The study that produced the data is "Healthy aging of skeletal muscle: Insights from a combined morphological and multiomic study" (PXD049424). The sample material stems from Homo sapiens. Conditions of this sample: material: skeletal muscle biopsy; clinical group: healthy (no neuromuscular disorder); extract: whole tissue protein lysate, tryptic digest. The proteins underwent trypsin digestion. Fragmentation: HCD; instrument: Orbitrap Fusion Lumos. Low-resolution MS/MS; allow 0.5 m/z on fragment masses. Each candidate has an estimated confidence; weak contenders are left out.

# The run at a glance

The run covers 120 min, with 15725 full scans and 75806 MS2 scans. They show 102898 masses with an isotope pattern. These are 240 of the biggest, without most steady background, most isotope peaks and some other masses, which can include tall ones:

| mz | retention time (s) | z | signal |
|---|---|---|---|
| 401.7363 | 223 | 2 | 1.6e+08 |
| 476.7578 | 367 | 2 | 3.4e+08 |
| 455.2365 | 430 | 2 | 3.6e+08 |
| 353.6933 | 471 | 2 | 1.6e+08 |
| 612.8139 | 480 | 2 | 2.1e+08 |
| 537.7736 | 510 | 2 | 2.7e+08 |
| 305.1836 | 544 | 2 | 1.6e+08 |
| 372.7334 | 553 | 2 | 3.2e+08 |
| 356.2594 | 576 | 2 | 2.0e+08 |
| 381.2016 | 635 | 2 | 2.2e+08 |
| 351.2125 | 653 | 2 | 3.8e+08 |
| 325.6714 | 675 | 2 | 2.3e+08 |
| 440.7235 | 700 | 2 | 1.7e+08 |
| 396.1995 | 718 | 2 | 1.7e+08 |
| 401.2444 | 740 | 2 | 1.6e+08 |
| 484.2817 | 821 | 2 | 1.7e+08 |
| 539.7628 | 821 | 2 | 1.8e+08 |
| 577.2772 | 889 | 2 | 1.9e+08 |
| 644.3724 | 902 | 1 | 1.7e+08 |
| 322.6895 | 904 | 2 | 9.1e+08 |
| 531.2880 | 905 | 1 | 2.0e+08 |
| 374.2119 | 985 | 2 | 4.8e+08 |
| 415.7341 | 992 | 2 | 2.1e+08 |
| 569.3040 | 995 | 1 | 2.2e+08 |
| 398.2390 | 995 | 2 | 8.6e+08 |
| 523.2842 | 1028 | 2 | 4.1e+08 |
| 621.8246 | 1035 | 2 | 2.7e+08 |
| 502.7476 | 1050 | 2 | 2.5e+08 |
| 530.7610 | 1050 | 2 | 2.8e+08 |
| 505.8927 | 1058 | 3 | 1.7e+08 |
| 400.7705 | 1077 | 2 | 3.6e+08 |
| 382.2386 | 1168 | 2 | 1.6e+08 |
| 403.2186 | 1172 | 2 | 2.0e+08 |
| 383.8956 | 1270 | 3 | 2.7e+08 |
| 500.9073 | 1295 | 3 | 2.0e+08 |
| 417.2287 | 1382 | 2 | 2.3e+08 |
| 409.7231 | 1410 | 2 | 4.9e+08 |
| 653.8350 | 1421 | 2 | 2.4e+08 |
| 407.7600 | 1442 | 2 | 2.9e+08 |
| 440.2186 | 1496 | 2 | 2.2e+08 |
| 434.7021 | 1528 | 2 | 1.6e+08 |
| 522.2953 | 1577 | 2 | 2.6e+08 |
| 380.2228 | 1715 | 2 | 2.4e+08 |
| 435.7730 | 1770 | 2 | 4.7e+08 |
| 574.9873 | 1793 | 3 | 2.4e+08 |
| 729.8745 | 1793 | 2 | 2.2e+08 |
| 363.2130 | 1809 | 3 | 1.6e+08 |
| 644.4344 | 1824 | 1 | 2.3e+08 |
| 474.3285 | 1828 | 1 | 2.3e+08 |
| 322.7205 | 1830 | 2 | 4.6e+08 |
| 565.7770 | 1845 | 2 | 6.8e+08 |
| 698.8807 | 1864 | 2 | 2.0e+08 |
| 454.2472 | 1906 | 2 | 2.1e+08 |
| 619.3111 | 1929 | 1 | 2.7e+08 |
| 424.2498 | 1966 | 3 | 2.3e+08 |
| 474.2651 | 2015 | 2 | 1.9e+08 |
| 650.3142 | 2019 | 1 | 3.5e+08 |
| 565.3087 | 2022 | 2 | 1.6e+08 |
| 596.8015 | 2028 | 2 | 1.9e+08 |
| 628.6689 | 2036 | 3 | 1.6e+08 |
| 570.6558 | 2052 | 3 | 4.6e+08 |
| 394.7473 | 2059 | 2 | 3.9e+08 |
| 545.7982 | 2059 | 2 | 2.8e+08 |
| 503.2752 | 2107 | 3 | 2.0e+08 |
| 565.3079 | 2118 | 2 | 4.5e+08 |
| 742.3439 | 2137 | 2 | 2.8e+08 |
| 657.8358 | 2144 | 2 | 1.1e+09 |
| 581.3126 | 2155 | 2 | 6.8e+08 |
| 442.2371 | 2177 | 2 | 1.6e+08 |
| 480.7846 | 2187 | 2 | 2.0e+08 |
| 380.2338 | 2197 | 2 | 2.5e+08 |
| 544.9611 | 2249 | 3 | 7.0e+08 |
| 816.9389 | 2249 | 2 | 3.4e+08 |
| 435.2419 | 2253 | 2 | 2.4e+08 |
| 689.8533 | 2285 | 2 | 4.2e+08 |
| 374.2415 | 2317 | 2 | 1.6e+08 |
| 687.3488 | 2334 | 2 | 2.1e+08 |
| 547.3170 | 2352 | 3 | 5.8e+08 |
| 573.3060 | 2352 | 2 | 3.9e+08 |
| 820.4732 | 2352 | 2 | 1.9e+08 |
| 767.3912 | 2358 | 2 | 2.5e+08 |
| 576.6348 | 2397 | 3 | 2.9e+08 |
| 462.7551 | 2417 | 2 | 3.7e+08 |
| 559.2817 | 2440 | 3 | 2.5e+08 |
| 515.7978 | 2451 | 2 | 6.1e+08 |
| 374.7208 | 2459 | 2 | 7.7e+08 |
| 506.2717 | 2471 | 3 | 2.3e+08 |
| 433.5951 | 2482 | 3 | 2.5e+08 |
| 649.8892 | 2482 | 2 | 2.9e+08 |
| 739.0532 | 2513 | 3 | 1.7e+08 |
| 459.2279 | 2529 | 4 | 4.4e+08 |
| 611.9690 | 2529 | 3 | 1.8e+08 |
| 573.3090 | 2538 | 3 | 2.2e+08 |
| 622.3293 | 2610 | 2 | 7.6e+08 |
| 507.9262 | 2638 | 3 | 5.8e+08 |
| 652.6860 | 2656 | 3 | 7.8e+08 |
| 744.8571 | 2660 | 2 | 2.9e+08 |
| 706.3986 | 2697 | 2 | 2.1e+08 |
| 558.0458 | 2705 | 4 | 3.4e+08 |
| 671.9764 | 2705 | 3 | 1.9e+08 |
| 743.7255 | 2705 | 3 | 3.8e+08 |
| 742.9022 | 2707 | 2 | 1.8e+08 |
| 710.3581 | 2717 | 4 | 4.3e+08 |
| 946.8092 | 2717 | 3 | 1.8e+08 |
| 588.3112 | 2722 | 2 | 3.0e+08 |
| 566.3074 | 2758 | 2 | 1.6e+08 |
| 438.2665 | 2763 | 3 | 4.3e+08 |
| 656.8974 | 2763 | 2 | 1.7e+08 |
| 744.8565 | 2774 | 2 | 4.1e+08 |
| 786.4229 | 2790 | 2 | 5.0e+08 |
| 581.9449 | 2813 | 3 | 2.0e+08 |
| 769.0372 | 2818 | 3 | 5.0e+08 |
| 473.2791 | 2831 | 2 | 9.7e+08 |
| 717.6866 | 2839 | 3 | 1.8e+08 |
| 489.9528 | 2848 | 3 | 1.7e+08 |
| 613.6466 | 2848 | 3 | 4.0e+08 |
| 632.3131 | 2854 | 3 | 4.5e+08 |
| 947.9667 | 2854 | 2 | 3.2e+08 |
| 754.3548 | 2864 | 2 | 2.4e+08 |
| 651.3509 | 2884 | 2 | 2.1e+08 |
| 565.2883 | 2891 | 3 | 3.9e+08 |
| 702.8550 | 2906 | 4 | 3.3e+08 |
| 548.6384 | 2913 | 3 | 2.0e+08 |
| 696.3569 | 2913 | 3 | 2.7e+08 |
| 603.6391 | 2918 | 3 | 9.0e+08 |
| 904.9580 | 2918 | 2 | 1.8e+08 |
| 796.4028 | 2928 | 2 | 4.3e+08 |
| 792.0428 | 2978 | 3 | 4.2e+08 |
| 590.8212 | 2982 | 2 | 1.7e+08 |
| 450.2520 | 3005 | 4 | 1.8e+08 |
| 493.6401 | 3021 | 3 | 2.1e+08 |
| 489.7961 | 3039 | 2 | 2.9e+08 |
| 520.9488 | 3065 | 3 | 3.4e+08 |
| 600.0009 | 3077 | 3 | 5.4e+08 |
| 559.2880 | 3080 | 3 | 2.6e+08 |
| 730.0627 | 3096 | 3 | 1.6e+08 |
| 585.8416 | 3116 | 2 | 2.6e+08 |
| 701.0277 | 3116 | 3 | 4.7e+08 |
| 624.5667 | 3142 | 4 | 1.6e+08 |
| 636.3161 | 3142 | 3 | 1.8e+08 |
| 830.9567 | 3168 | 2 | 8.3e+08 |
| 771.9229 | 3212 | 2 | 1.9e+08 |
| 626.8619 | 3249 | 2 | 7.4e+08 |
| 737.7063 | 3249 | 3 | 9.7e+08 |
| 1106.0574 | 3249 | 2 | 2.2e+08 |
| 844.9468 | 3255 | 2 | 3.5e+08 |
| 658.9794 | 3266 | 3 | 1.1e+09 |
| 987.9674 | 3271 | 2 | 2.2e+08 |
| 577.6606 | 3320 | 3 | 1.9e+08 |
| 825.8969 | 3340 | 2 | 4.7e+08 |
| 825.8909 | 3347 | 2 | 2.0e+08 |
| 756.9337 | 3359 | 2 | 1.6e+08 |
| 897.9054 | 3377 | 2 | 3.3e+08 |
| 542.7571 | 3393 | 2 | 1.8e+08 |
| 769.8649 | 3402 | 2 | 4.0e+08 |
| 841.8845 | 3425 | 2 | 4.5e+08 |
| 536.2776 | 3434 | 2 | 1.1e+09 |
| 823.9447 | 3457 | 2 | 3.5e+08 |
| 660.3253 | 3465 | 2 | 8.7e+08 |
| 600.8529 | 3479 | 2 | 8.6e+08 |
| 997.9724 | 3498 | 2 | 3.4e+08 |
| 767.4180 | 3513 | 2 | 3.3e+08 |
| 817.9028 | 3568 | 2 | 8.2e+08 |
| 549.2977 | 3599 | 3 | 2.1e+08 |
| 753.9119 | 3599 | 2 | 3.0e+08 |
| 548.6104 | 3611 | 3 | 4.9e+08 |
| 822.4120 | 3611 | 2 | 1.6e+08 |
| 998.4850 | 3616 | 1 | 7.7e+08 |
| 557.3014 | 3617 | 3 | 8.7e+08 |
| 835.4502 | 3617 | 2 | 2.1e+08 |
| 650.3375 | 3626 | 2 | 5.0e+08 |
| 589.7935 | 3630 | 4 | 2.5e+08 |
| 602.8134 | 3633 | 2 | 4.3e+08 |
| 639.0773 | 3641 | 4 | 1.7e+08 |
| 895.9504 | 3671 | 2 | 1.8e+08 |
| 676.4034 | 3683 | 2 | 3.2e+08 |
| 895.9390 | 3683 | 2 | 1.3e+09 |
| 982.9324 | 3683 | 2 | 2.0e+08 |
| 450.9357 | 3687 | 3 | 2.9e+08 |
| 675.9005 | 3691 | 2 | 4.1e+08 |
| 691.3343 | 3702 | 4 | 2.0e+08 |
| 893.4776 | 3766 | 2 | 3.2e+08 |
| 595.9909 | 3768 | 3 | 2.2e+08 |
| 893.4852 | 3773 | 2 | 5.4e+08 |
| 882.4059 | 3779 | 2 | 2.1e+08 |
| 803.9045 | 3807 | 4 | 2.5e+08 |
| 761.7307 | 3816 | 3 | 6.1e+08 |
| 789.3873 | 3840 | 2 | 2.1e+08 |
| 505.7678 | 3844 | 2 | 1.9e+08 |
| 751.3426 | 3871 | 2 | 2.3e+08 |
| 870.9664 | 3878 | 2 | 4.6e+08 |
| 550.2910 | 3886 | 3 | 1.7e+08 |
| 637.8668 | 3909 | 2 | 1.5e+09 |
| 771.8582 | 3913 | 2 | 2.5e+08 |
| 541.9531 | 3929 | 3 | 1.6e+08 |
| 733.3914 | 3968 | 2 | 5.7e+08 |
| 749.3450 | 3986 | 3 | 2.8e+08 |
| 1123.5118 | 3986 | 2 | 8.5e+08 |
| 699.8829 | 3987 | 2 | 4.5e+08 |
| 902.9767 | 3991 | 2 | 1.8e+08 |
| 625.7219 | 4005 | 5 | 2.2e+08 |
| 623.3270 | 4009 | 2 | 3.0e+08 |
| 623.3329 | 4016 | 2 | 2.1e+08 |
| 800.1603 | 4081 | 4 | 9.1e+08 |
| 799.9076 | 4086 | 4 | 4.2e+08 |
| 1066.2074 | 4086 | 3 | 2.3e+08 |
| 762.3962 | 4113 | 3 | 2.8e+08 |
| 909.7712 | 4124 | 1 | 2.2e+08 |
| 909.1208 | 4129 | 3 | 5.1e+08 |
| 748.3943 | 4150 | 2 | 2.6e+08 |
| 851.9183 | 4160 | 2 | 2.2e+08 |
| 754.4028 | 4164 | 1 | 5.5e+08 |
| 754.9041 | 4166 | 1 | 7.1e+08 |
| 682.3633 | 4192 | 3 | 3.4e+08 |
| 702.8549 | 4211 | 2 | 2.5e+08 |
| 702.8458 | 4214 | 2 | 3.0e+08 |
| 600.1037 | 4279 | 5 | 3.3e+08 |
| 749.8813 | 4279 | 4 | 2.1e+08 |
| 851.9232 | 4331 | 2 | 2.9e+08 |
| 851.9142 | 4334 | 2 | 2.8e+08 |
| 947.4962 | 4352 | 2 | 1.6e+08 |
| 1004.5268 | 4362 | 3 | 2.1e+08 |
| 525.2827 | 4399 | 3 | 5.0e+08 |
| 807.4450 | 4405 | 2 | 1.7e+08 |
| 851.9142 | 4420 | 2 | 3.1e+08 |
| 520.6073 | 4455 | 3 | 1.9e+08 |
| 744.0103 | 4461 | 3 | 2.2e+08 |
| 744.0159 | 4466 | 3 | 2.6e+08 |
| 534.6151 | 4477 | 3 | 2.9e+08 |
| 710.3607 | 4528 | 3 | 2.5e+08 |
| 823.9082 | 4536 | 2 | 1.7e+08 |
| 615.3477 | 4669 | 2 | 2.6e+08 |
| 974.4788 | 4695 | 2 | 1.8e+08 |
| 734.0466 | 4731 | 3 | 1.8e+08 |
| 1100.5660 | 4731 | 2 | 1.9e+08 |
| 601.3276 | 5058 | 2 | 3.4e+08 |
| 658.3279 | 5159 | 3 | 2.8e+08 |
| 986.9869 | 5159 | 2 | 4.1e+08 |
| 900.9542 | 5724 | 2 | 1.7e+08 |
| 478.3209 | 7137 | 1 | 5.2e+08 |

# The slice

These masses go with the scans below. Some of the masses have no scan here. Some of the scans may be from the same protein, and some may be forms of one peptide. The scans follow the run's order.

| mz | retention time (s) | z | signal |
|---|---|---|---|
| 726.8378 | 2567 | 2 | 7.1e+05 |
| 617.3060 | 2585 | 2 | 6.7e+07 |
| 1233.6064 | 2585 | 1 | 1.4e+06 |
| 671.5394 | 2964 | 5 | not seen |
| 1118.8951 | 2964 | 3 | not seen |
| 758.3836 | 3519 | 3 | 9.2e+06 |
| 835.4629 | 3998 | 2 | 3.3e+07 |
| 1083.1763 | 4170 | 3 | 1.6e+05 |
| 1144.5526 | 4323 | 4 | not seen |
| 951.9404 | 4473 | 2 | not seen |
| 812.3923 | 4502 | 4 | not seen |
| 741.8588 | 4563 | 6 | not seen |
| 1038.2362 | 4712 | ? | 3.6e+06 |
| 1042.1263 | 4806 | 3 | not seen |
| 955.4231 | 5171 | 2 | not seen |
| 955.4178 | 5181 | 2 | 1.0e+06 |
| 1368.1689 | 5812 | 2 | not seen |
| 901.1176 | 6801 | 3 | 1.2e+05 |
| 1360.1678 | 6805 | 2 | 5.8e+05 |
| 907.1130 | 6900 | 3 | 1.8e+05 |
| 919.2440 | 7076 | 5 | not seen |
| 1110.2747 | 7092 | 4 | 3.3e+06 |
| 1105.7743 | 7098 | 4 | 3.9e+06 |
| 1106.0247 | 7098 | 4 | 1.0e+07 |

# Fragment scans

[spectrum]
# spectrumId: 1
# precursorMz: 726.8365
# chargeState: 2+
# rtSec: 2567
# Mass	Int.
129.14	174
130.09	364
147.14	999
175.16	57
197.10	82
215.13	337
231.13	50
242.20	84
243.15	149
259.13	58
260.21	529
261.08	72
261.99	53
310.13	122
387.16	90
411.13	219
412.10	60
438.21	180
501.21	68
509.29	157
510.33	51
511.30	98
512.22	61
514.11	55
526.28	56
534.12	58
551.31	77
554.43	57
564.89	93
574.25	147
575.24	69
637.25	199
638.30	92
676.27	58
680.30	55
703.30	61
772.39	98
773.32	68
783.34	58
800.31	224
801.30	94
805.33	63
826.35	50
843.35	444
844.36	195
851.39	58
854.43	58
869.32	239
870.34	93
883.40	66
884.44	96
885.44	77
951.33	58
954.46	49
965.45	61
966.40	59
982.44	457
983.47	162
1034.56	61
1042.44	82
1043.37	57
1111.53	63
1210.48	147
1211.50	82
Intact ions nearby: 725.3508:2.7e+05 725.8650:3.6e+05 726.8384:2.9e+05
Explained peaks: 147.14 y1 +K, 260.21 y2 +I, 411.13 y3 +C(triox), 574.25 y4 +Y, 387.16 y6^2 +AQ, 1210.48 y10, 243.15 b2 +EL, 680.30 b6, 1042.44 b9 +AQY, 129.14 y1-H2O, 130.09 y1-NH3, 242.20 y2-H2O, 883.40 y7-H2O, 884.44 y7-NH3, 534.12 b5-H2O, 215.13 a2, 851.39 a8, 412.10 y3 iso1, 575.24 y4 iso1, 1043.37 b9 iso1, 1211.50 y10 iso1
Call: ELPPDQAQYC(triox)IK [fairly high]
Source protein: Alpha-actinin-2 (ACTN2, P35609)

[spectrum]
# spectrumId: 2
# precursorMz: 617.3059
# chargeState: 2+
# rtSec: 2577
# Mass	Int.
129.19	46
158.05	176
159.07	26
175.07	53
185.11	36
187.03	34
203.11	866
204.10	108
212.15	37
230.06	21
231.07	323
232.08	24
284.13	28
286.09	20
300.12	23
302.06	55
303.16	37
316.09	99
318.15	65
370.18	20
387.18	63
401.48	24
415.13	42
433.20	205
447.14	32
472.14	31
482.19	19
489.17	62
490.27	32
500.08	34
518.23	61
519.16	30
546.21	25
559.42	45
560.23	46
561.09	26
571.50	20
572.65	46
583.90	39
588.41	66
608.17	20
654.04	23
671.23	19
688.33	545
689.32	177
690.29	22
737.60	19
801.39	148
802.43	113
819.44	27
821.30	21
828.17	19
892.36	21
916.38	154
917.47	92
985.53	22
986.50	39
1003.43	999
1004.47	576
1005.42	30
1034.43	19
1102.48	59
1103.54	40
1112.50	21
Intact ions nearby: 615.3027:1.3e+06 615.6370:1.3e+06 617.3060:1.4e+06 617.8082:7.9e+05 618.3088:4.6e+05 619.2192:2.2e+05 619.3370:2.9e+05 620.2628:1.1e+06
Explained peaks: 175.07 y1 +R, 303.16 y2 +Q, 489.17 y3 +W, 560.23 y4 +A, 688.33 y6 +AG, 801.39 y7 +I, 916.38 y8 +D, 1003.43 y9 +S, 1102.48 y10 +V, 231.07 b2 +MV, 318.15 b3 +S, 433.20 b4 +D, 546.21 b5 +I, 158.05 y1-NH3, 286.09 y2-NH3, 472.14 y3-NH3, 671.23 y6-NH3, 985.53 y9-H2O, 986.50 y9-NH3, 300.12 b3-H2O, 415.13 b4-H2O, 203.11 a2, 518.23 a5, 689.32 y6 iso1, 917.47 y8 iso1, 1004.47 y9 iso1, 1103.54 y10 iso1
Call: MVSDIAGAWQR [high]
Source protein: Alpha-actinin-2 (ACTN2, P35609)

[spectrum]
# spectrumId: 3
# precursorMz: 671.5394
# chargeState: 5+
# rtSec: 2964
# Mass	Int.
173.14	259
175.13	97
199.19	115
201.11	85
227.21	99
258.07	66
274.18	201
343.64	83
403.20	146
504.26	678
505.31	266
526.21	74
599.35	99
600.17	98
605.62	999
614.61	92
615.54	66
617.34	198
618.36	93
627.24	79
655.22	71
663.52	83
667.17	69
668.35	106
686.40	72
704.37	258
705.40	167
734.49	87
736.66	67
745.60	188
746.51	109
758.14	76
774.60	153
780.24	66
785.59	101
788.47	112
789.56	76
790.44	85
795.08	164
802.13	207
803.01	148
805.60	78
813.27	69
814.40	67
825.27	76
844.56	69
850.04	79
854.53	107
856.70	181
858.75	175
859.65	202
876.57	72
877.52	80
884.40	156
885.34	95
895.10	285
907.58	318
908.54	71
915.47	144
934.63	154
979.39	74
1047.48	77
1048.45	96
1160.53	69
Explained peaks: 175.13 y1 +R, 274.18 y2 +V, 403.20 y3 +E, 504.26 y4 +T, 617.34 y5 +L, 704.37 y6 +S, 876.57 y15^2, 199.19 b4^2, 526.21 b5 +E, 627.24 b6 +T, 813.27 b7 +W, 884.40 b8 +A, 1047.48 b9 +Y, 745.60 b13^2, 802.13 b14^2 +I, 858.75 b15^2 +L, 788.47 b20^3, 599.35 y5-H2O, 686.40 y6-H2O, 844.56 y8-H2O, 505.31 y4 iso1, 618.36 y5 iso1, 885.34 b8 iso1
Call: ASTHETWAYGKEQILLQKDYESASLTEVR [high]
Source protein: Alpha-actinin-2 (ACTN2, P35609)

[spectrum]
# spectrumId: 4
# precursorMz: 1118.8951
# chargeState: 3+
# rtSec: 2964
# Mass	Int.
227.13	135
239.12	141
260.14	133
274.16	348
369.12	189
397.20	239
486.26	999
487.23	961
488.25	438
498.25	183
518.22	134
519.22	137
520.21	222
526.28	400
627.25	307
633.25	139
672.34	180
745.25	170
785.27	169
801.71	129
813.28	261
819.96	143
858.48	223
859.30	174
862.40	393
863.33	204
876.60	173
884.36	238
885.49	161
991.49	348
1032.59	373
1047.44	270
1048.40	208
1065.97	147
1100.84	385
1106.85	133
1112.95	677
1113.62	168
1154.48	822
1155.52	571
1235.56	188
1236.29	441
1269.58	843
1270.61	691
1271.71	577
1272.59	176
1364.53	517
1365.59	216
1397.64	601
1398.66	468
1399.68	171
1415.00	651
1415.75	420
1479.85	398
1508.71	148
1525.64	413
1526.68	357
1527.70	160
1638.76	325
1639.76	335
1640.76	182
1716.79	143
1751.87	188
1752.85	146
Explained peaks: 274.16 y2 +VR, 862.40 y8, 991.49 y9 +E, 1154.48 y10 +Y, 1269.58 y11 +D, 1397.64 y12 +K, 1525.64 y13 +Q, 1638.76 y14 +L, 819.96 y14^2, 1751.87 y15 +L, 876.60 y15^2, 1235.56 y21^2, 1364.53 y23^2 +WA, 1415.00 y24^2 +T, 1032.59 y26^3 +HE, 1065.97 y27^3 +T, 260.14 b3 +AST, 397.20 b4 +H, 526.28 b5 +E, 627.25 b6 +T, 813.28 b7 +W, 884.36 b8 +A, 1047.44 b9 +Y, 801.71 b14^2, 858.48 b15^2 +L, 1100.84 b19^2, 486.26 y4-H2O, 1508.71 y13-NH3, 369.12 a4, 498.25 a5, 785.27 a7, 863.33 y8 iso1, 885.49 b8 iso1, 1048.40 b9 iso1, 1155.52 y10 iso1, 1270.61 y11 iso1, 1398.66 y12 iso1, 1526.68 y13 iso1, 1639.76 y14 iso1, 1752.85 y15 iso1
Call: ASTHETWAYGKEQILLQKDYESASLTEVR picked at isotope +1 [medium]; ASTHETWAYGKEQILLQ(deam)KDYESASLTEVR [very low]
Either deamidation, or the instrument picked a heavier isotope.
Source protein: Alpha-actinin-2 (ACTN2, P35609)

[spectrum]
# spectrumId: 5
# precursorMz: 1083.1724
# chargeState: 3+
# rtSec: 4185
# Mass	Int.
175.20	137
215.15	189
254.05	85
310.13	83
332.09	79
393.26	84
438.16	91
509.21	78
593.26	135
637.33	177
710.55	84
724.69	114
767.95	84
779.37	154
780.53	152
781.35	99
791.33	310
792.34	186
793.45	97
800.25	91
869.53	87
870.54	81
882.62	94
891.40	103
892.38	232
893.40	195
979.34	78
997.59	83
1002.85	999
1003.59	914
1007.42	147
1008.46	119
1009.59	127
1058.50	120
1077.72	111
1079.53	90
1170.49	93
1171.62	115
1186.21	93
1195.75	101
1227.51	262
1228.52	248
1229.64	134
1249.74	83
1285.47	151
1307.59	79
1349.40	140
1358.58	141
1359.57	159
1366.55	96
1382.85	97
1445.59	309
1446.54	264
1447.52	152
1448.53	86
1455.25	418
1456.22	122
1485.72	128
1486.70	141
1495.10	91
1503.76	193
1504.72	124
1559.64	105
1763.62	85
Explained peaks: 175.20 y1 +R, 393.26 y3 +FA, 593.26 y5 +AE, 779.37 y7 +GE, 892.38 y8 +L, 1007.42 y9 +D, 1170.49 y10 +Y, 1227.51 y11 +G, 1358.58 y12 +M, 1445.59 y13 +S, 1559.64 y27^2, 215.15 a2, 1008.46 y9 iso1, 1228.52 y11 iso1, 1446.54 y13 iso1
Call: KNGLMDHEDFRAC(cam)LISMGYDLGEAEFAR picked at isotope +2 [low]; KN(deam)GLMDHEDFRAC(cam)LISMGYDLGEAEFAR picked at isotope +1 [very low]
Either deamidation, or the instrument picked a heavier isotope.
Source protein: Alpha-actinin-2 (ACTN2, P35609)

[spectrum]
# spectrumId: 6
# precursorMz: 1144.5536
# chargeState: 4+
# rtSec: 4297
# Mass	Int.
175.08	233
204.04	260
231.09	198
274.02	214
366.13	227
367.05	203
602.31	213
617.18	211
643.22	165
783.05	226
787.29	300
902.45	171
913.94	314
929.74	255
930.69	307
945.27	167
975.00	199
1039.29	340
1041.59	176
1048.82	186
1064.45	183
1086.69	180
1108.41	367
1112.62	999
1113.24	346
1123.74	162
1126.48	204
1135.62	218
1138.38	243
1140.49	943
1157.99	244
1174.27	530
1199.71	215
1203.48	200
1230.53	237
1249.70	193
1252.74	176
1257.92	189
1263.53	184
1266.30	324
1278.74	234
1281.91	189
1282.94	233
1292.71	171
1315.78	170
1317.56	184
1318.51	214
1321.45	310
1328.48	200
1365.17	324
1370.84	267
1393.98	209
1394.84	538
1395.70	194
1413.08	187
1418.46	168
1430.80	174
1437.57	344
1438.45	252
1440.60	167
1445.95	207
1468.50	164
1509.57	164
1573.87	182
Explained peaks: 175.08 y1 +R, 617.18 y5, 787.29 y7 +AV, 902.45 y8 +D, 1039.29 y9 +H, 1317.56 y11 +DY, 1430.80 y12 +L, 1370.84 y24^2, 913.94 y24^3, 1321.45 y35^3, 1138.38 b20^2, 1174.27 b21^2 +A, 1230.53 b22^2 +I, 1266.30 b23^2 +A, 1394.84 b25^2 +QE, 1086.69 b29^3, 1263.53 b33^3, 1318.51 b12-H2O
Call: KHEAFESDLAAHQDRVEQIAAIAQELNELDYHDAVNVNDR picked at isotope +1 [fairly high]
Source protein: Alpha-actinin-2 (ACTN2, P35609)

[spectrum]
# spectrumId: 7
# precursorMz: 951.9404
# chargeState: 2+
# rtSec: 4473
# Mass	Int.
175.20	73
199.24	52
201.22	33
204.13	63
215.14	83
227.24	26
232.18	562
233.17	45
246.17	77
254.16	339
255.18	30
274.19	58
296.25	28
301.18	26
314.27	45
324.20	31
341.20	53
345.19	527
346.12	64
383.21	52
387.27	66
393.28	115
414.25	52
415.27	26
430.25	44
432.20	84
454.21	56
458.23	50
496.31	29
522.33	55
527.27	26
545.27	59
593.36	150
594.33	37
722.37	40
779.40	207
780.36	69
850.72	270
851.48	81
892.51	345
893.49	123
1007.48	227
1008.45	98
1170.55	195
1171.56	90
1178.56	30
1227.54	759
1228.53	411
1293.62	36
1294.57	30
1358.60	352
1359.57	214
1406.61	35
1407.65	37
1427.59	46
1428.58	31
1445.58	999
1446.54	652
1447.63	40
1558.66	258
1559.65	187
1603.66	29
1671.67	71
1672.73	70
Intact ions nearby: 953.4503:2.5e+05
Explained peaks: 175.20 y1 +R, 246.17 y2 +A, 393.28 y3 +F, 522.33 y4 +E, 593.36 y5 +A, 722.37 y6 +E, 779.40 y7 +G, 892.51 y8 +L, 1007.48 y9 +D, 1170.55 y10 +Y, 1227.54 y11 +G, 1358.60 y12 +M, 1445.58 y13 +S, 1558.66 y14 +I, 1671.67 y15 +L, 232.18 b2 +AC(cam), 345.19 b3 +L, 458.23 b4 +I, 545.27 b5 +S, 1427.59 y13-H2O, 215.14 b2-NH3, 527.27 b5-H2O, 204.13 a2, 430.25 a4, 594.33 y5 iso1, 780.36 y7 iso1, 893.49 y8 iso1, 1008.45 y9 iso1, 1171.56 y10 iso1, 1228.53 y11 iso1, 1359.57 y12 iso1, 1446.54 y13 iso1, 1559.65 y14 iso1, 1672.73 y15 iso1
Call: AC(cam)LISMGYDLGEAEFAR [high]
Source protein: Alpha-actinin-2 (ACTN2, P35609)

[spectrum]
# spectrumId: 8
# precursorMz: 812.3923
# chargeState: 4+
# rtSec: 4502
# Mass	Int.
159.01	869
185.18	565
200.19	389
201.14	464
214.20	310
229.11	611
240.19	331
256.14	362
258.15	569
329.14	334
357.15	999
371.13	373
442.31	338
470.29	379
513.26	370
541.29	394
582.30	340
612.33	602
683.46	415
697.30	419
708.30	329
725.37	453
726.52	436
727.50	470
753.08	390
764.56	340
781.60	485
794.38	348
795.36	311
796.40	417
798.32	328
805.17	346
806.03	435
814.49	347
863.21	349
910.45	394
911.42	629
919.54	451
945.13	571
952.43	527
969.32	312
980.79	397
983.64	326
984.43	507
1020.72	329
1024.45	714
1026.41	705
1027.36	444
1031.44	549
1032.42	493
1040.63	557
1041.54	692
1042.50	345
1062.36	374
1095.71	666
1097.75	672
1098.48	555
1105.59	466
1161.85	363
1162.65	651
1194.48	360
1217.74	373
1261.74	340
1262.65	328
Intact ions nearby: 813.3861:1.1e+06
Explained peaks: 582.30 y4, 697.30 y5 +D, 910.45 y7 +VN, 1024.45 y8 +N, 1194.48 y10 +AV, 919.54 y15^2, 984.43 y16^2 +E, 1097.75 y18^2 +LN, 1261.74 y21^2 +AQE, 229.11 b2 +VE, 357.15 b3 +Q, 470.29 b4 +I, 541.29 b5 +A, 612.33 b6 +A, 725.37 b7 +I, 796.40 b8 +A, 201.14 a2, 329.14 a3
Call: VEQIAAIAQELNELDYHDAVNVNDRC(triox)QK [fairly high]
Source protein: Alpha-actinin-2 (ACTN2, P35609)

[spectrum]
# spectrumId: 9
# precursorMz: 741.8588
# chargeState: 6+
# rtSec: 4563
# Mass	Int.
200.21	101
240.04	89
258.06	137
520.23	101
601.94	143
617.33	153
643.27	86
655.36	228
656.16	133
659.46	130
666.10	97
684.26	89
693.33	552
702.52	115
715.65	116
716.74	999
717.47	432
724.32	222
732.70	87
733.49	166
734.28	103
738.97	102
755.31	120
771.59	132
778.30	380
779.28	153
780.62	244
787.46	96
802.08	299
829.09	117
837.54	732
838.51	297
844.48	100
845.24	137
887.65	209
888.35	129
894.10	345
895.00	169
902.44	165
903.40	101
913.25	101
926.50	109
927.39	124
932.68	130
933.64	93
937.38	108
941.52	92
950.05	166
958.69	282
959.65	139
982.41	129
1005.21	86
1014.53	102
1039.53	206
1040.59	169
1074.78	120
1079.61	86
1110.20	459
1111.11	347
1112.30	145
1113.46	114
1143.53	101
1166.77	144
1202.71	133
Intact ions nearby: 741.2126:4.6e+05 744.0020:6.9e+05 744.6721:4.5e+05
Explained peaks: 617.33 y5, 787.46 y7 +AV, 902.44 y8 +D, 1039.53 y9 +H, 1202.71 y10 +Y, 601.94 y10^2, 659.46 y11^2 +D, 780.62 y13^2 +EL, 837.54 y14^2 +N, 894.10 y15^2 +L, 958.69 y16^2 +E, 1074.78 b19^2, 1110.20 b20^2 +A, 1166.77 b21^2 +I, 778.30 b21^3, 887.65 b24^3 +AQE, 716.74 b19^3 or y6, 982.41 b9-H2O or b17^2, 738.97 parent-H2O^6, 903.40 y8 iso1, 1040.59 y9 iso1
Call: HEAFESDLAAHQDRVEQIAAIAQELNELDYHDAVNVNDR [fairly high]
Source protein: Alpha-actinin-2 (ACTN2, P35609)

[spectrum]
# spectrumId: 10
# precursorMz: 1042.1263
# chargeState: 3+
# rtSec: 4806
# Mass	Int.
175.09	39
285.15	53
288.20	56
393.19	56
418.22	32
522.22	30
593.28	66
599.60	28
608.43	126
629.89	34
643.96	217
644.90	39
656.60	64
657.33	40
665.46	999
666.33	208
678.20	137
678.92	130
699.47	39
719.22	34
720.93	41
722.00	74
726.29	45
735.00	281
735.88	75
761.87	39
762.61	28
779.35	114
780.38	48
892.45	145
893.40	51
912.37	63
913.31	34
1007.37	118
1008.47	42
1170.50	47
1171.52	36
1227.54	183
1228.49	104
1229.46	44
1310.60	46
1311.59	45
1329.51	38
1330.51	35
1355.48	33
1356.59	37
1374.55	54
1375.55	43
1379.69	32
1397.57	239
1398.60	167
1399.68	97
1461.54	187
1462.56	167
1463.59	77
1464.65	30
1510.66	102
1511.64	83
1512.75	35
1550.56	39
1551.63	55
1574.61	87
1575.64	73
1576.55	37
Against scan 7, this peptide measures about 1221.49 Da heavier. Recurring here: that scan's y3, y4, y5, y7, y8, y9, y10 and y11.
Explained peaks: 175.09 y1 +R, 393.19 y3 +FA, 522.22 y4 +E, 593.28 y5 +A, 779.35 y7 +GE, 892.45 y8 +L, 1007.37 y9 +D, 1170.50 y10 +Y, 1227.54 y11 +G, 1374.55 y12 +M(ox), 1461.54 y13 +S, 1574.61 y14 +I, 285.15 b3 +NGL, 912.37 b8, 608.43 b10^2 +FR, 643.96 b11^2 +A, 719.22 b12^2 +C(triox), 1550.56 b13 +L, 1356.59 y12-H2O, 780.38 y7 iso1, 893.40 y8 iso1, 913.31 b8 iso1, 1008.47 y9 iso1, 1171.52 y10 iso1, 1228.49 y11 iso1, 1375.55 y12 iso1, 1462.56 y13 iso1, 1575.64 y14 iso1
Call: NGLMDHEDFRAC(triox)LISM(ox)GYDLGEAEFAR [fairly high]
Source protein: Alpha-actinin-2 (ACTN2, P35609)

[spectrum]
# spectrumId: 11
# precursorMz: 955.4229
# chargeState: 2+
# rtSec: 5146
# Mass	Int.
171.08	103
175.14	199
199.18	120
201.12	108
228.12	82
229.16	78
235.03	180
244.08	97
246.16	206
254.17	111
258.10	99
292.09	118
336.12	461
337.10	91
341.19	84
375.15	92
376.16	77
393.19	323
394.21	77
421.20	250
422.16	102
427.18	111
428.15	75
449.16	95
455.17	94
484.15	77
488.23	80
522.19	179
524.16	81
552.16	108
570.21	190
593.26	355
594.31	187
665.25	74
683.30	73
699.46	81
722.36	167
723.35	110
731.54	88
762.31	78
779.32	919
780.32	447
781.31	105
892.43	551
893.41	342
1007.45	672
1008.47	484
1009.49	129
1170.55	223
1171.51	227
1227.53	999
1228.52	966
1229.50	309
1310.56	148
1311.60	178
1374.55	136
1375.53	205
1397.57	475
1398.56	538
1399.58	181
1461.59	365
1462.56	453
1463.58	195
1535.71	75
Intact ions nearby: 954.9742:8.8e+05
Compared with scan 10, this peptide measures about 1214.53 Da lighter. Recurring here: scan 10's y5, y7, y8, y9, y10, y11, y12 and y13. Shifted by that mass: scan 10's b13 to 336.12 (b3 here).
Explained peaks: 175.14 y1 +R, 246.16 y2 +A, 393.19 y3 +F, 522.19 y4 +E, 593.26 y5 +A, 722.36 y6 +E, 779.32 y7 +G, 892.43 y8 +L, 1007.45 y9 +D, 1170.55 y10 +Y, 1227.53 y11 +G, 1374.55 y12 +M(ox), 1461.59 y13 +S, 731.54 y13^2, 336.12 b3 +AC(triox)L, 449.16 b4 +I, 683.30 b6 +SM(ox), 228.12 y2-H2O, 375.15 y3-H2O, 762.31 y7-NH3, 665.25 b6-H2O, 421.20 a4, 394.21 y3 iso1, 780.32 y7 iso1, 893.41 y8 iso1, 1008.47 y9 iso1, 1228.52 y11 iso1
Call: AC(triox)LISM(ox)GYDLGEAEFAR [fairly high]
Source protein: Alpha-actinin-2 (ACTN2, P35609)

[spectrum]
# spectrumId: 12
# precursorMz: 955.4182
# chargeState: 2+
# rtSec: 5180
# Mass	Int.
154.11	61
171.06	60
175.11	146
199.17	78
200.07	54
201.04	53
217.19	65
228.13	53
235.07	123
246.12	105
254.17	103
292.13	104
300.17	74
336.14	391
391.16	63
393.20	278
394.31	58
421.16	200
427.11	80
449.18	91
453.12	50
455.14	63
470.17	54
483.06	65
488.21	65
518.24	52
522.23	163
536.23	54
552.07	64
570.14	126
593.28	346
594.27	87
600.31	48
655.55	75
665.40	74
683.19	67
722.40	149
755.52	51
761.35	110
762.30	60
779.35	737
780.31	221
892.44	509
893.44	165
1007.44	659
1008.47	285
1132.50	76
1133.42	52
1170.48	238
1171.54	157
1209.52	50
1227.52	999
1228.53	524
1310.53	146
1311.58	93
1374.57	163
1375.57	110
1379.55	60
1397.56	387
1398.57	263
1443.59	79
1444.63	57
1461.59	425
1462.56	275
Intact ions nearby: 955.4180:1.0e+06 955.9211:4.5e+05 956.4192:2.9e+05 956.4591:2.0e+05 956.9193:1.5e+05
The same precursor as scan 11. Shared peaks include that scan's y6, y7, y8, y9, y10, y11, y12 and y13.
Explained peaks: 175.11 y1 +R, 246.12 y2 +A, 393.20 y3 +F, 522.23 y4 +E, 593.28 y5 +A, 722.40 y6 +E, 779.35 y7 +G, 892.44 y8 +L, 1007.44 y9 +D, 1170.48 y10 +Y, 1227.52 y11 +G, 1374.57 y12 +M(ox), 1461.59 y13 +S, 336.14 b3 +AC(triox)L, 449.18 b4 +I, 536.23 b5 +S, 683.19 b6 +M(ox), 228.13 y2-H2O, 761.35 y7-H2O, 1209.52 y11-H2O, 1443.59 y13-H2O, 518.24 b5-H2O, 421.16 a4, 394.31 y3 iso1, 594.27 y5 iso1, 780.31 y7 iso1, 893.44 y8 iso1, 1008.47 y9 iso1, 1171.54 y10 iso1, 1228.53 y11 iso1, 1375.57 y12 iso1, 1462.56 y13 iso1
Call: AC(triox)LISM(ox)GYDLGEAEFAR [fairly high]
Source protein: Alpha-actinin-2 (ACTN2, P35609)

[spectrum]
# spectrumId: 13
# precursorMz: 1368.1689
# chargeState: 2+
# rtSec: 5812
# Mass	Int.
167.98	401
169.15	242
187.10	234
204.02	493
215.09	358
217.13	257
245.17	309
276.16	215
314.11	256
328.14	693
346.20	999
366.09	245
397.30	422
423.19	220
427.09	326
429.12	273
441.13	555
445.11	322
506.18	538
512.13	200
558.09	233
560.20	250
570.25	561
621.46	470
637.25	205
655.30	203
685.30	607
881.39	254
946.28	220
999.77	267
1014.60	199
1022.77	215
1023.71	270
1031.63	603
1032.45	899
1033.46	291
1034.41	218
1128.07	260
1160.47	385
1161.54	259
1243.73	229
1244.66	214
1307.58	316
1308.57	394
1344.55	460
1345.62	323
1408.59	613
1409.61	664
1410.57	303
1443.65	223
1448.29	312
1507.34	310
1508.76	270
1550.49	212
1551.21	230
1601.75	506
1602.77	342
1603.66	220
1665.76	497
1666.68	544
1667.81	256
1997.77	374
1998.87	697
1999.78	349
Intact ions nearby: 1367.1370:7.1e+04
Explained peaks: 276.16 y2 +TR, 423.19 y3 +M(ox), 570.25 y4 +F, 685.30 y5 +D, 1032.45 y8 +SFI, 1160.47 y9 +Q, 1307.58 y10 +F, 1408.59 y11 +T, 1665.76 y14 +GTV, 1031.63 y18^2, 245.17 b2 +IM, 346.20 b3 +T, 328.14 b3-H2O, 441.13 b4-H2O, 655.30 b6-H2O, 217.13 a2, 1033.46 y8 iso1, 1161.54 y9 iso1, 1666.68 y14 iso1
Call: IMTLVDPNGQGTVTFQSFIDFM(ox)TR picked at isotope +1 [fairly high]
Source protein: Alpha-actinin-2 (ACTN2, P35609)

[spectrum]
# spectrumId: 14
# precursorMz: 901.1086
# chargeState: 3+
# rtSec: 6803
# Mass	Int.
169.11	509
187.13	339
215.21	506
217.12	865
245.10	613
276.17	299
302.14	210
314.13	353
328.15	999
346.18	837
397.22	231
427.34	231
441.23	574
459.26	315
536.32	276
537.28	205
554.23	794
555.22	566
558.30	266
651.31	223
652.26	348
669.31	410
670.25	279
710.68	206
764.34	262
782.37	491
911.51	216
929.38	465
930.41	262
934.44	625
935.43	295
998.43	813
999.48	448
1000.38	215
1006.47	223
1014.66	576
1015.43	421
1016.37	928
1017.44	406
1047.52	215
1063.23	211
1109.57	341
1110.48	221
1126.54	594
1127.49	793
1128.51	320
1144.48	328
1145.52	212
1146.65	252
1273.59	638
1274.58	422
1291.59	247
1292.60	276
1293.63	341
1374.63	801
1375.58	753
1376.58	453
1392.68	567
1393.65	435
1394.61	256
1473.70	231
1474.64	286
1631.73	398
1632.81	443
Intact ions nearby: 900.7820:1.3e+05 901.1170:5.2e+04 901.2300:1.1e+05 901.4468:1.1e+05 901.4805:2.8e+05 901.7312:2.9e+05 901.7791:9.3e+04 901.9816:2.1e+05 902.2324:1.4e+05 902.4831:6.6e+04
Explained peaks: no assignments
Call: no confident match

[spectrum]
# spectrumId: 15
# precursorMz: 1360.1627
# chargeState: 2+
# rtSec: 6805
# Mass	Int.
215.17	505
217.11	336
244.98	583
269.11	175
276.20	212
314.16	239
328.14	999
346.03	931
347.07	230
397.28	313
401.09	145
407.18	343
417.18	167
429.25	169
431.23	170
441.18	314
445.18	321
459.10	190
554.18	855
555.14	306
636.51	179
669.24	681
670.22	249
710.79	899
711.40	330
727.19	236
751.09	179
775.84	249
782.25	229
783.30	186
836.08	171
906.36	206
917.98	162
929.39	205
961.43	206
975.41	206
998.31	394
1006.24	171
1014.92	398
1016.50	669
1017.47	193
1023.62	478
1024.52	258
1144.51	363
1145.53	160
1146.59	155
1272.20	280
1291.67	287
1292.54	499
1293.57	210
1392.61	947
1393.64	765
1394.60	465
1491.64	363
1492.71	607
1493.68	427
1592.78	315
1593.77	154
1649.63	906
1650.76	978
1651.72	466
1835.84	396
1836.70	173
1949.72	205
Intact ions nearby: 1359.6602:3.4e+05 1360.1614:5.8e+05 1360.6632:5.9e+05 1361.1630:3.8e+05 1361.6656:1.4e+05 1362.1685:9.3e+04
Explained peaks: 276.20 y2 +TR, 407.18 y3 +M, 554.18 y4 +F, 669.24 y5 +D, 782.25 y6 +I, 929.39 y7 +F, 1016.50 y8 +S, 1144.51 y9 +Q, 1291.67 y10 +F, 1392.61 y11 +T, 1491.64 y12 +V, 1592.78 y13 +T, 1649.63 y14 +G, 917.98 y16^2 +GQ, 1949.72 y17 +N(deam), 975.41 y17^2, 244.98 b2 +IM, 346.03 b3 +T, 459.10 b4 +L, 328.14 b3-H2O, 441.18 b4-H2O, 217.11 a2, 431.23 a4, 555.14 y4 iso1, 670.22 y5 iso1, 1017.47 y8 iso1, 1145.53 y9 iso1, 1393.64 y11 iso1, 1593.77 y13 iso1, 1650.76 y14 iso1
Call: IMTLVDPN(deam)GQGTVTFQSFIDFMTR [low]; IMTLVDPNGQGTVTFQ(deam)SFIDFMTR [very low]; IMTLVDPNGQGTVTFQSFIDFMTR picked at isotope +1 [very low]; IMTLVDPNGQ(deam)GTVTFQSFIDFMTR [very low]
Source protein: Alpha-actinin-2 (ACTN2, P35609)

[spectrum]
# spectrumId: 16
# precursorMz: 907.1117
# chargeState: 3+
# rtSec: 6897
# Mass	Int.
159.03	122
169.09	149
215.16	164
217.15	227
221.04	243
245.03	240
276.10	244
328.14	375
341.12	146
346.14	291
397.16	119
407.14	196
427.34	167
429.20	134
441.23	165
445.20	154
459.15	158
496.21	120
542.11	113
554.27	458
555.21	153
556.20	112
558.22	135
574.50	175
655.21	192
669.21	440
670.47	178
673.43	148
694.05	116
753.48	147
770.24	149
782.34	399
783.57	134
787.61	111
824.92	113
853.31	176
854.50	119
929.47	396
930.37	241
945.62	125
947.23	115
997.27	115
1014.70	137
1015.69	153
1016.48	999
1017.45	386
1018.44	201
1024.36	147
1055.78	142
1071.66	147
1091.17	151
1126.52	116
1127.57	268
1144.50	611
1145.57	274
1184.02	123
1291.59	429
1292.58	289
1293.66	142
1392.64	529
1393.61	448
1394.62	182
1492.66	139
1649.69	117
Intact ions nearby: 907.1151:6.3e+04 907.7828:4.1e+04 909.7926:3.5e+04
Explained peaks: 276.10 y2 +TR, 407.14 y3 +M, 554.27 y4 +F, 669.21 y5 +D, 782.34 y6 +I, 929.47 y7 +F, 1016.48 y8 +S, 1144.50 y9 +Q, 1291.59 y10 +F, 1392.64 y11 +T, 1649.69 y14 +GTV, 1024.36 y18^2, 245.03 b2 +IM, 346.14 b3 +T, 459.15 b4 +L, 558.22 b5 +V, 673.43 b6 +D, 770.24 b7 +P, 1127.57 b11, 1126.52 y9-H2O, 328.14 b3-H2O, 441.23 b4-H2O, 217.15 a2, 555.21 y4 iso1, 930.37 y7 iso1, 1017.45 y8 iso1, 1145.57 y9 iso1, 1292.58 y10 iso1, 1393.61 y11 iso1
Call: IMTLVDPN(deam)GQGTVTFQSFIDFMTR [low]; IMTLVDPNGQGTVTFQSFIDFMTR picked at isotope +1 [very low]; IMTLVDPNGQ(deam)GTVTFQSFIDFMTR [very low]
Source protein: Alpha-actinin-2 (ACTN2, P35609)

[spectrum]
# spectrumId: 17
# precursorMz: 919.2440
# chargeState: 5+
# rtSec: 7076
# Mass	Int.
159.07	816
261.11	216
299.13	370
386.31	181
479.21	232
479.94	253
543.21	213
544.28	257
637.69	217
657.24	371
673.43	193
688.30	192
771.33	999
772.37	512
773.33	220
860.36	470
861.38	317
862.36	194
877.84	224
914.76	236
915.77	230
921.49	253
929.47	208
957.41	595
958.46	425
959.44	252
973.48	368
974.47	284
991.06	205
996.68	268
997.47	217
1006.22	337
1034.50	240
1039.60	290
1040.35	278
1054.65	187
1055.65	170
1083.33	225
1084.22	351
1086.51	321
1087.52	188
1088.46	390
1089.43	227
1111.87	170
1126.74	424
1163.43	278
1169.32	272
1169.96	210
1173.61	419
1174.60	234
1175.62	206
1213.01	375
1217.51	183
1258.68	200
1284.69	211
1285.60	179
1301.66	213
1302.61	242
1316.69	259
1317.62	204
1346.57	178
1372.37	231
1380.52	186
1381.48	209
Explained peaks: 688.30 y5, 860.36 y7 +TA, 973.48 y8 +I, 1086.51 y9 +L, 1173.61 y10 +S, 1301.66 y11 +Q, 1258.68 y21^2, 877.84 y22^3 +D, 1380.52 y23^2 +Q, 1083.33 y27^3, 299.13 b3 +RAA, 543.21 b5 +PF, 657.24 b6 +N, 771.33 b7 +N, 386.31 b7^2, 957.41 b8 +W, 479.21 b8^2, 1088.46 b9 +M, 1217.51 b10 +E, 637.69 b11^2 +G, 673.43 b12^2 +A, 1284.69 y11-NH3, 159.07 Imm-W, 772.37 b7 iso1, 861.38 y7 iso1, 958.46 b8 iso1, 974.47 y8 iso1, 1087.52 y9 iso1, 1089.43 b9 iso1, 1174.60 y10 iso1, 1285.60 y11-NH3 iso1
Call: RAAPFNNWMEGAMEDLQDM(ox)FIVHSIEEIQSLITAHEQFK [medium]; RAAPFNNWMEGAM(ox)EDLQDMFIVHSIEEIQSLITAHEQFK [very low]
Too few site-determining ions to place the modification firmly.
Source protein: Alpha-actinin-2 (ACTN2, P35609)

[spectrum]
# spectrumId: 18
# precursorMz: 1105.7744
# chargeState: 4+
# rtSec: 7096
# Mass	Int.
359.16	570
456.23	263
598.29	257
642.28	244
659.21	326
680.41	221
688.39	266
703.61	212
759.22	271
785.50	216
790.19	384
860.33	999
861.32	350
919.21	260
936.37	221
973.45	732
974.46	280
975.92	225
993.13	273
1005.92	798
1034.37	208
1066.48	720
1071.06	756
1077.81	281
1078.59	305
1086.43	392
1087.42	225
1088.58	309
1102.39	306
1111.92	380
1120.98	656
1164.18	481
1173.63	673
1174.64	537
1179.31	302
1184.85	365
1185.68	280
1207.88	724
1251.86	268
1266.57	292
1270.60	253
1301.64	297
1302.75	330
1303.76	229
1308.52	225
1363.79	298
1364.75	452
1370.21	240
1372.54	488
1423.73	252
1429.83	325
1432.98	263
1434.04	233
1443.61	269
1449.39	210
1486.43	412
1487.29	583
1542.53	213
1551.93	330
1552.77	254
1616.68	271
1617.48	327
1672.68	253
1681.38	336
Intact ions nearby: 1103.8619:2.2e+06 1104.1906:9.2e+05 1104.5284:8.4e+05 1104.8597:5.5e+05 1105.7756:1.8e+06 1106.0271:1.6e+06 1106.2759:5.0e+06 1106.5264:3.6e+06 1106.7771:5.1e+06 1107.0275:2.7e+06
Explained peaks: 688.39 y5, 759.22 y6 +A, 860.33 y7 +T, 973.45 y8 +I, 1086.43 y9 +L, 1173.63 y10 +S, 1301.64 y11 +Q, 1672.68 y14 +EEI, 1111.92 y19^2, 1184.85 y20^2 +F, 1308.52 y22^2 +DM, 1372.54 y23^2 +Q, 1486.43 y25^2 +DL, 1034.37 y26^3 +E, 1616.68 y27^2 +M, 1077.81 y27^3, 1449.39 b13, 598.29 b6-NH3, 861.32 y7 iso1, 974.46 y8 iso1, 1087.42 y9 iso1, 1174.64 y10 iso1
Call: AAPFNNWMEGAMEDLQDMFIVHSIEEIQSLITAHEQFK [fairly high]
Source protein: Alpha-actinin-2 (ACTN2, P35609)

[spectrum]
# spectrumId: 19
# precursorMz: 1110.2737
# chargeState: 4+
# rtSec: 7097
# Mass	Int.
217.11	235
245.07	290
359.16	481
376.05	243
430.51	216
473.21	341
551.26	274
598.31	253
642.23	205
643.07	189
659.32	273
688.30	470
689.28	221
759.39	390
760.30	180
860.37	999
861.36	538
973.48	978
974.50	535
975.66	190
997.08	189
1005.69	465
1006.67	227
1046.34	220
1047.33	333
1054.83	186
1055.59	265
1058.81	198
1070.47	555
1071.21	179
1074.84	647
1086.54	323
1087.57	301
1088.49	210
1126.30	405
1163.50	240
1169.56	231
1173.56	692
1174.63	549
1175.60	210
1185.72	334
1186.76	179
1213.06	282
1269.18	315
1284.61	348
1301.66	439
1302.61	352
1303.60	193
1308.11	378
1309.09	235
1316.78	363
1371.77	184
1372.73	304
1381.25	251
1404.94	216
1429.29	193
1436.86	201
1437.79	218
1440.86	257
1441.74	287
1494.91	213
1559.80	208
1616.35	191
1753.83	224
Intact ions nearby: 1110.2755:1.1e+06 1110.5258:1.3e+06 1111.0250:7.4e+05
Explained peaks: 551.26 y4, 688.30 y5 +H, 759.39 y6 +A, 860.37 y7 +T, 973.48 y8 +I, 1086.54 y9 +L, 1173.56 y10 +S, 1301.66 y11 +Q, 1005.69 y17^2, 1308.11 y22^2, 1616.35 y27^2, 1163.50 y30^3 +EGA, 1284.61 y11-NH3, 598.31 b6-NH3, 359.16 a4, 473.21 a5, 689.28 y5 iso1, 760.30 y6 iso1, 861.36 y7 iso1, 974.50 y8 iso1, 1174.63 y10 iso1, 1302.61 y11 iso1
Call: AAPFNNWM(ox)EGAMEDLQDMFIVHSIEEIQSLITAHEQFK picked at isotope +2 [low]; AAPFNNWMEGAM(ox)EDLQDMFIVHSIEEIQSLITAHEQFK picked at isotope +2 [very low]; AAPFNNWMEGAMEDLQDM(ox)FIVHSIEEIQSLITAHEQFK picked at isotope +2 [very low]
Too few site-determining ions to place the modification firmly.
Source protein: Alpha-actinin-2 (ACTN2, P35609)

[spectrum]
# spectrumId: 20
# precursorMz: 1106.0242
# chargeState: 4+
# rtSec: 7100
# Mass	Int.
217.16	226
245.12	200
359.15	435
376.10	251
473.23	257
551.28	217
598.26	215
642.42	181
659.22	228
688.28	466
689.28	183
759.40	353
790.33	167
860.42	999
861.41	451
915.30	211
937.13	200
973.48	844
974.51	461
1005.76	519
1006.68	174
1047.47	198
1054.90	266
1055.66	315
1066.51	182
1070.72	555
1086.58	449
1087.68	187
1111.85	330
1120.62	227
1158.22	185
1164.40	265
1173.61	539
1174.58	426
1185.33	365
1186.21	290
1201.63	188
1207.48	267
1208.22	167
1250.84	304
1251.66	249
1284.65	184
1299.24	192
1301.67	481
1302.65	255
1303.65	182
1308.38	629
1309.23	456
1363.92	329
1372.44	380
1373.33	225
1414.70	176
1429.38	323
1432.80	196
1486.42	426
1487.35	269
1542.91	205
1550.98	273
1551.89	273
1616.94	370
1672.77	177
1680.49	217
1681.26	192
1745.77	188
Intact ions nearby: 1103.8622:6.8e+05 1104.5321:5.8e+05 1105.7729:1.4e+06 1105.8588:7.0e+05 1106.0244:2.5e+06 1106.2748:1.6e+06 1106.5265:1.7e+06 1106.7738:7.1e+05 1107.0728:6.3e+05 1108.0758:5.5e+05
Explained peaks: 551.28 y4, 688.28 y5 +H, 759.40 y6 +A, 860.42 y7 +T, 973.48 y8 +I, 1086.58 y9 +L, 1173.61 y10 +S, 1301.67 y11 +Q, 1414.70 y12 +I, 1672.77 y14 +EE, 937.13 y16^2 +SI, 1005.76 y17^2 +H, 1111.85 y19^2 +IV, 1185.33 y20^2 +F, 1250.84 y21^2 +M, 1308.38 y22^2 +D, 1372.44 y23^2 +Q, 1486.42 y25^2 +DL, 1550.98 y26^2 +E, 1680.49 y29^2 +GAM, 1120.62 y29^3, 1207.48 y31^3 +ME, 1284.65 y11-NH3, 1299.24 y22-H2O^2, 598.26 b6-NH3, 359.15 a4, 473.23 a5, 915.30 y23^3 or b8-NH3, 689.28 y5 iso1, 861.41 y7 iso1, 974.51 y8 iso1, 1087.68 y9 iso1, 1174.58 y10 iso1, 1302.65 y11 iso1
Call: AAPFNNWMEGAMEDLQDMFIVHSIEEIQSLITAHEQFK picked at isotope +1 [fairly high]
Source protein: Alpha-actinin-2 (ACTN2, P35609)

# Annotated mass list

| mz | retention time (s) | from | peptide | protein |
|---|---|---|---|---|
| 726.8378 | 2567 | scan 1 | ELPPDQAQYC(triox)IK | ACTN2 |
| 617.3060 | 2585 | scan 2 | MVSDIAGAWQR | ACTN2 |
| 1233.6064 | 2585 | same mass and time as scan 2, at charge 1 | MVSDIAGAWQR | ACTN2 |
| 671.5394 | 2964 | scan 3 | ASTHETWAYGKEQILLQKDYESASLTEVR | ACTN2 |
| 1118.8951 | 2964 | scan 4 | ASTHETWAYGKEQILLQKDYESASLTEVR picked at isotope +1 (uncertain) | ACTN2 |
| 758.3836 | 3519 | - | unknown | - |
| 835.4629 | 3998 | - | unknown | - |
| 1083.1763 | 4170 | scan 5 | KNGLMDHEDFRAC(cam)LISMGYDLGEAEFAR picked at isotope +2 (uncertain) | ACTN2 |
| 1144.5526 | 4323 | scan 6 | KHEAFESDLAAHQDRVEQIAAIAQELNELDYHDAVNVNDR picked at isotope +1 | ACTN2 |
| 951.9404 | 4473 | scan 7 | AC(cam)LISMGYDLGEAEFAR | ACTN2 |
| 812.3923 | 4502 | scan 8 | VEQIAAIAQELNELDYHDAVNVNDRC(triox)QK | ACTN2 |
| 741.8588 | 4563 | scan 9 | HEAFESDLAAHQDRVEQIAAIAQELNELDYHDAVNVNDR | ACTN2 |
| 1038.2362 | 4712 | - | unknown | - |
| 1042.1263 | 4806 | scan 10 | NGLMDHEDFRAC(triox)LISM(ox)GYDLGEAEFAR | ACTN2 |
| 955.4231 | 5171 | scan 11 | AC(triox)LISM(ox)GYDLGEAEFAR | ACTN2 |
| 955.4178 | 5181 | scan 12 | AC(triox)LISM(ox)GYDLGEAEFAR | ACTN2 |
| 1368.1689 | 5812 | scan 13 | IMTLVDPNGQGTVTFQSFIDFM(ox)TR picked at isotope +1 | ACTN2 |
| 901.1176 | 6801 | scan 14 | unknown | - |
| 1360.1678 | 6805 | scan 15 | IMTLVDPN(deam)GQGTVTFQSFIDFMTR (modification uncertain) | ACTN2 |
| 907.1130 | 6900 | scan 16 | IMTLVDPN(deam)GQGTVTFQSFIDFMTR (modification uncertain) | ACTN2 |
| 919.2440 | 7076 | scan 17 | RAAPFNNWMEGAMEDLQDM(ox)FIVHSIEEIQSLITAHEQFK (site uncertain) | ACTN2 |
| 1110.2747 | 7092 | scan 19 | AAPFNNWM(ox)EGAMEDLQDMFIVHSIEEIQSLITAHEQFK picked at isotope +2 (site uncertain) | ACTN2 |
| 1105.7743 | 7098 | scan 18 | AAPFNNWMEGAMEDLQDMFIVHSIEEIQSLITAHEQFK | ACTN2 |
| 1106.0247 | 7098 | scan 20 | AAPFNNWMEGAMEDLQDMFIVHSIEEIQSLITAHEQFK picked at isotope +1 | ACTN2 |

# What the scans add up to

- Scans 1, 2, 3, 4, 5, 6, 7, 8, 9, 10, 11, 12, 13, 15, 16, 17, 18, 19 and 20: 12 peptides of Alpha-actinin-2 (ACTN2, P35609). These scans cover residues 367-377, 410-438, 443-485, 524-562, 769-820 and 853-864 of its 894 residues.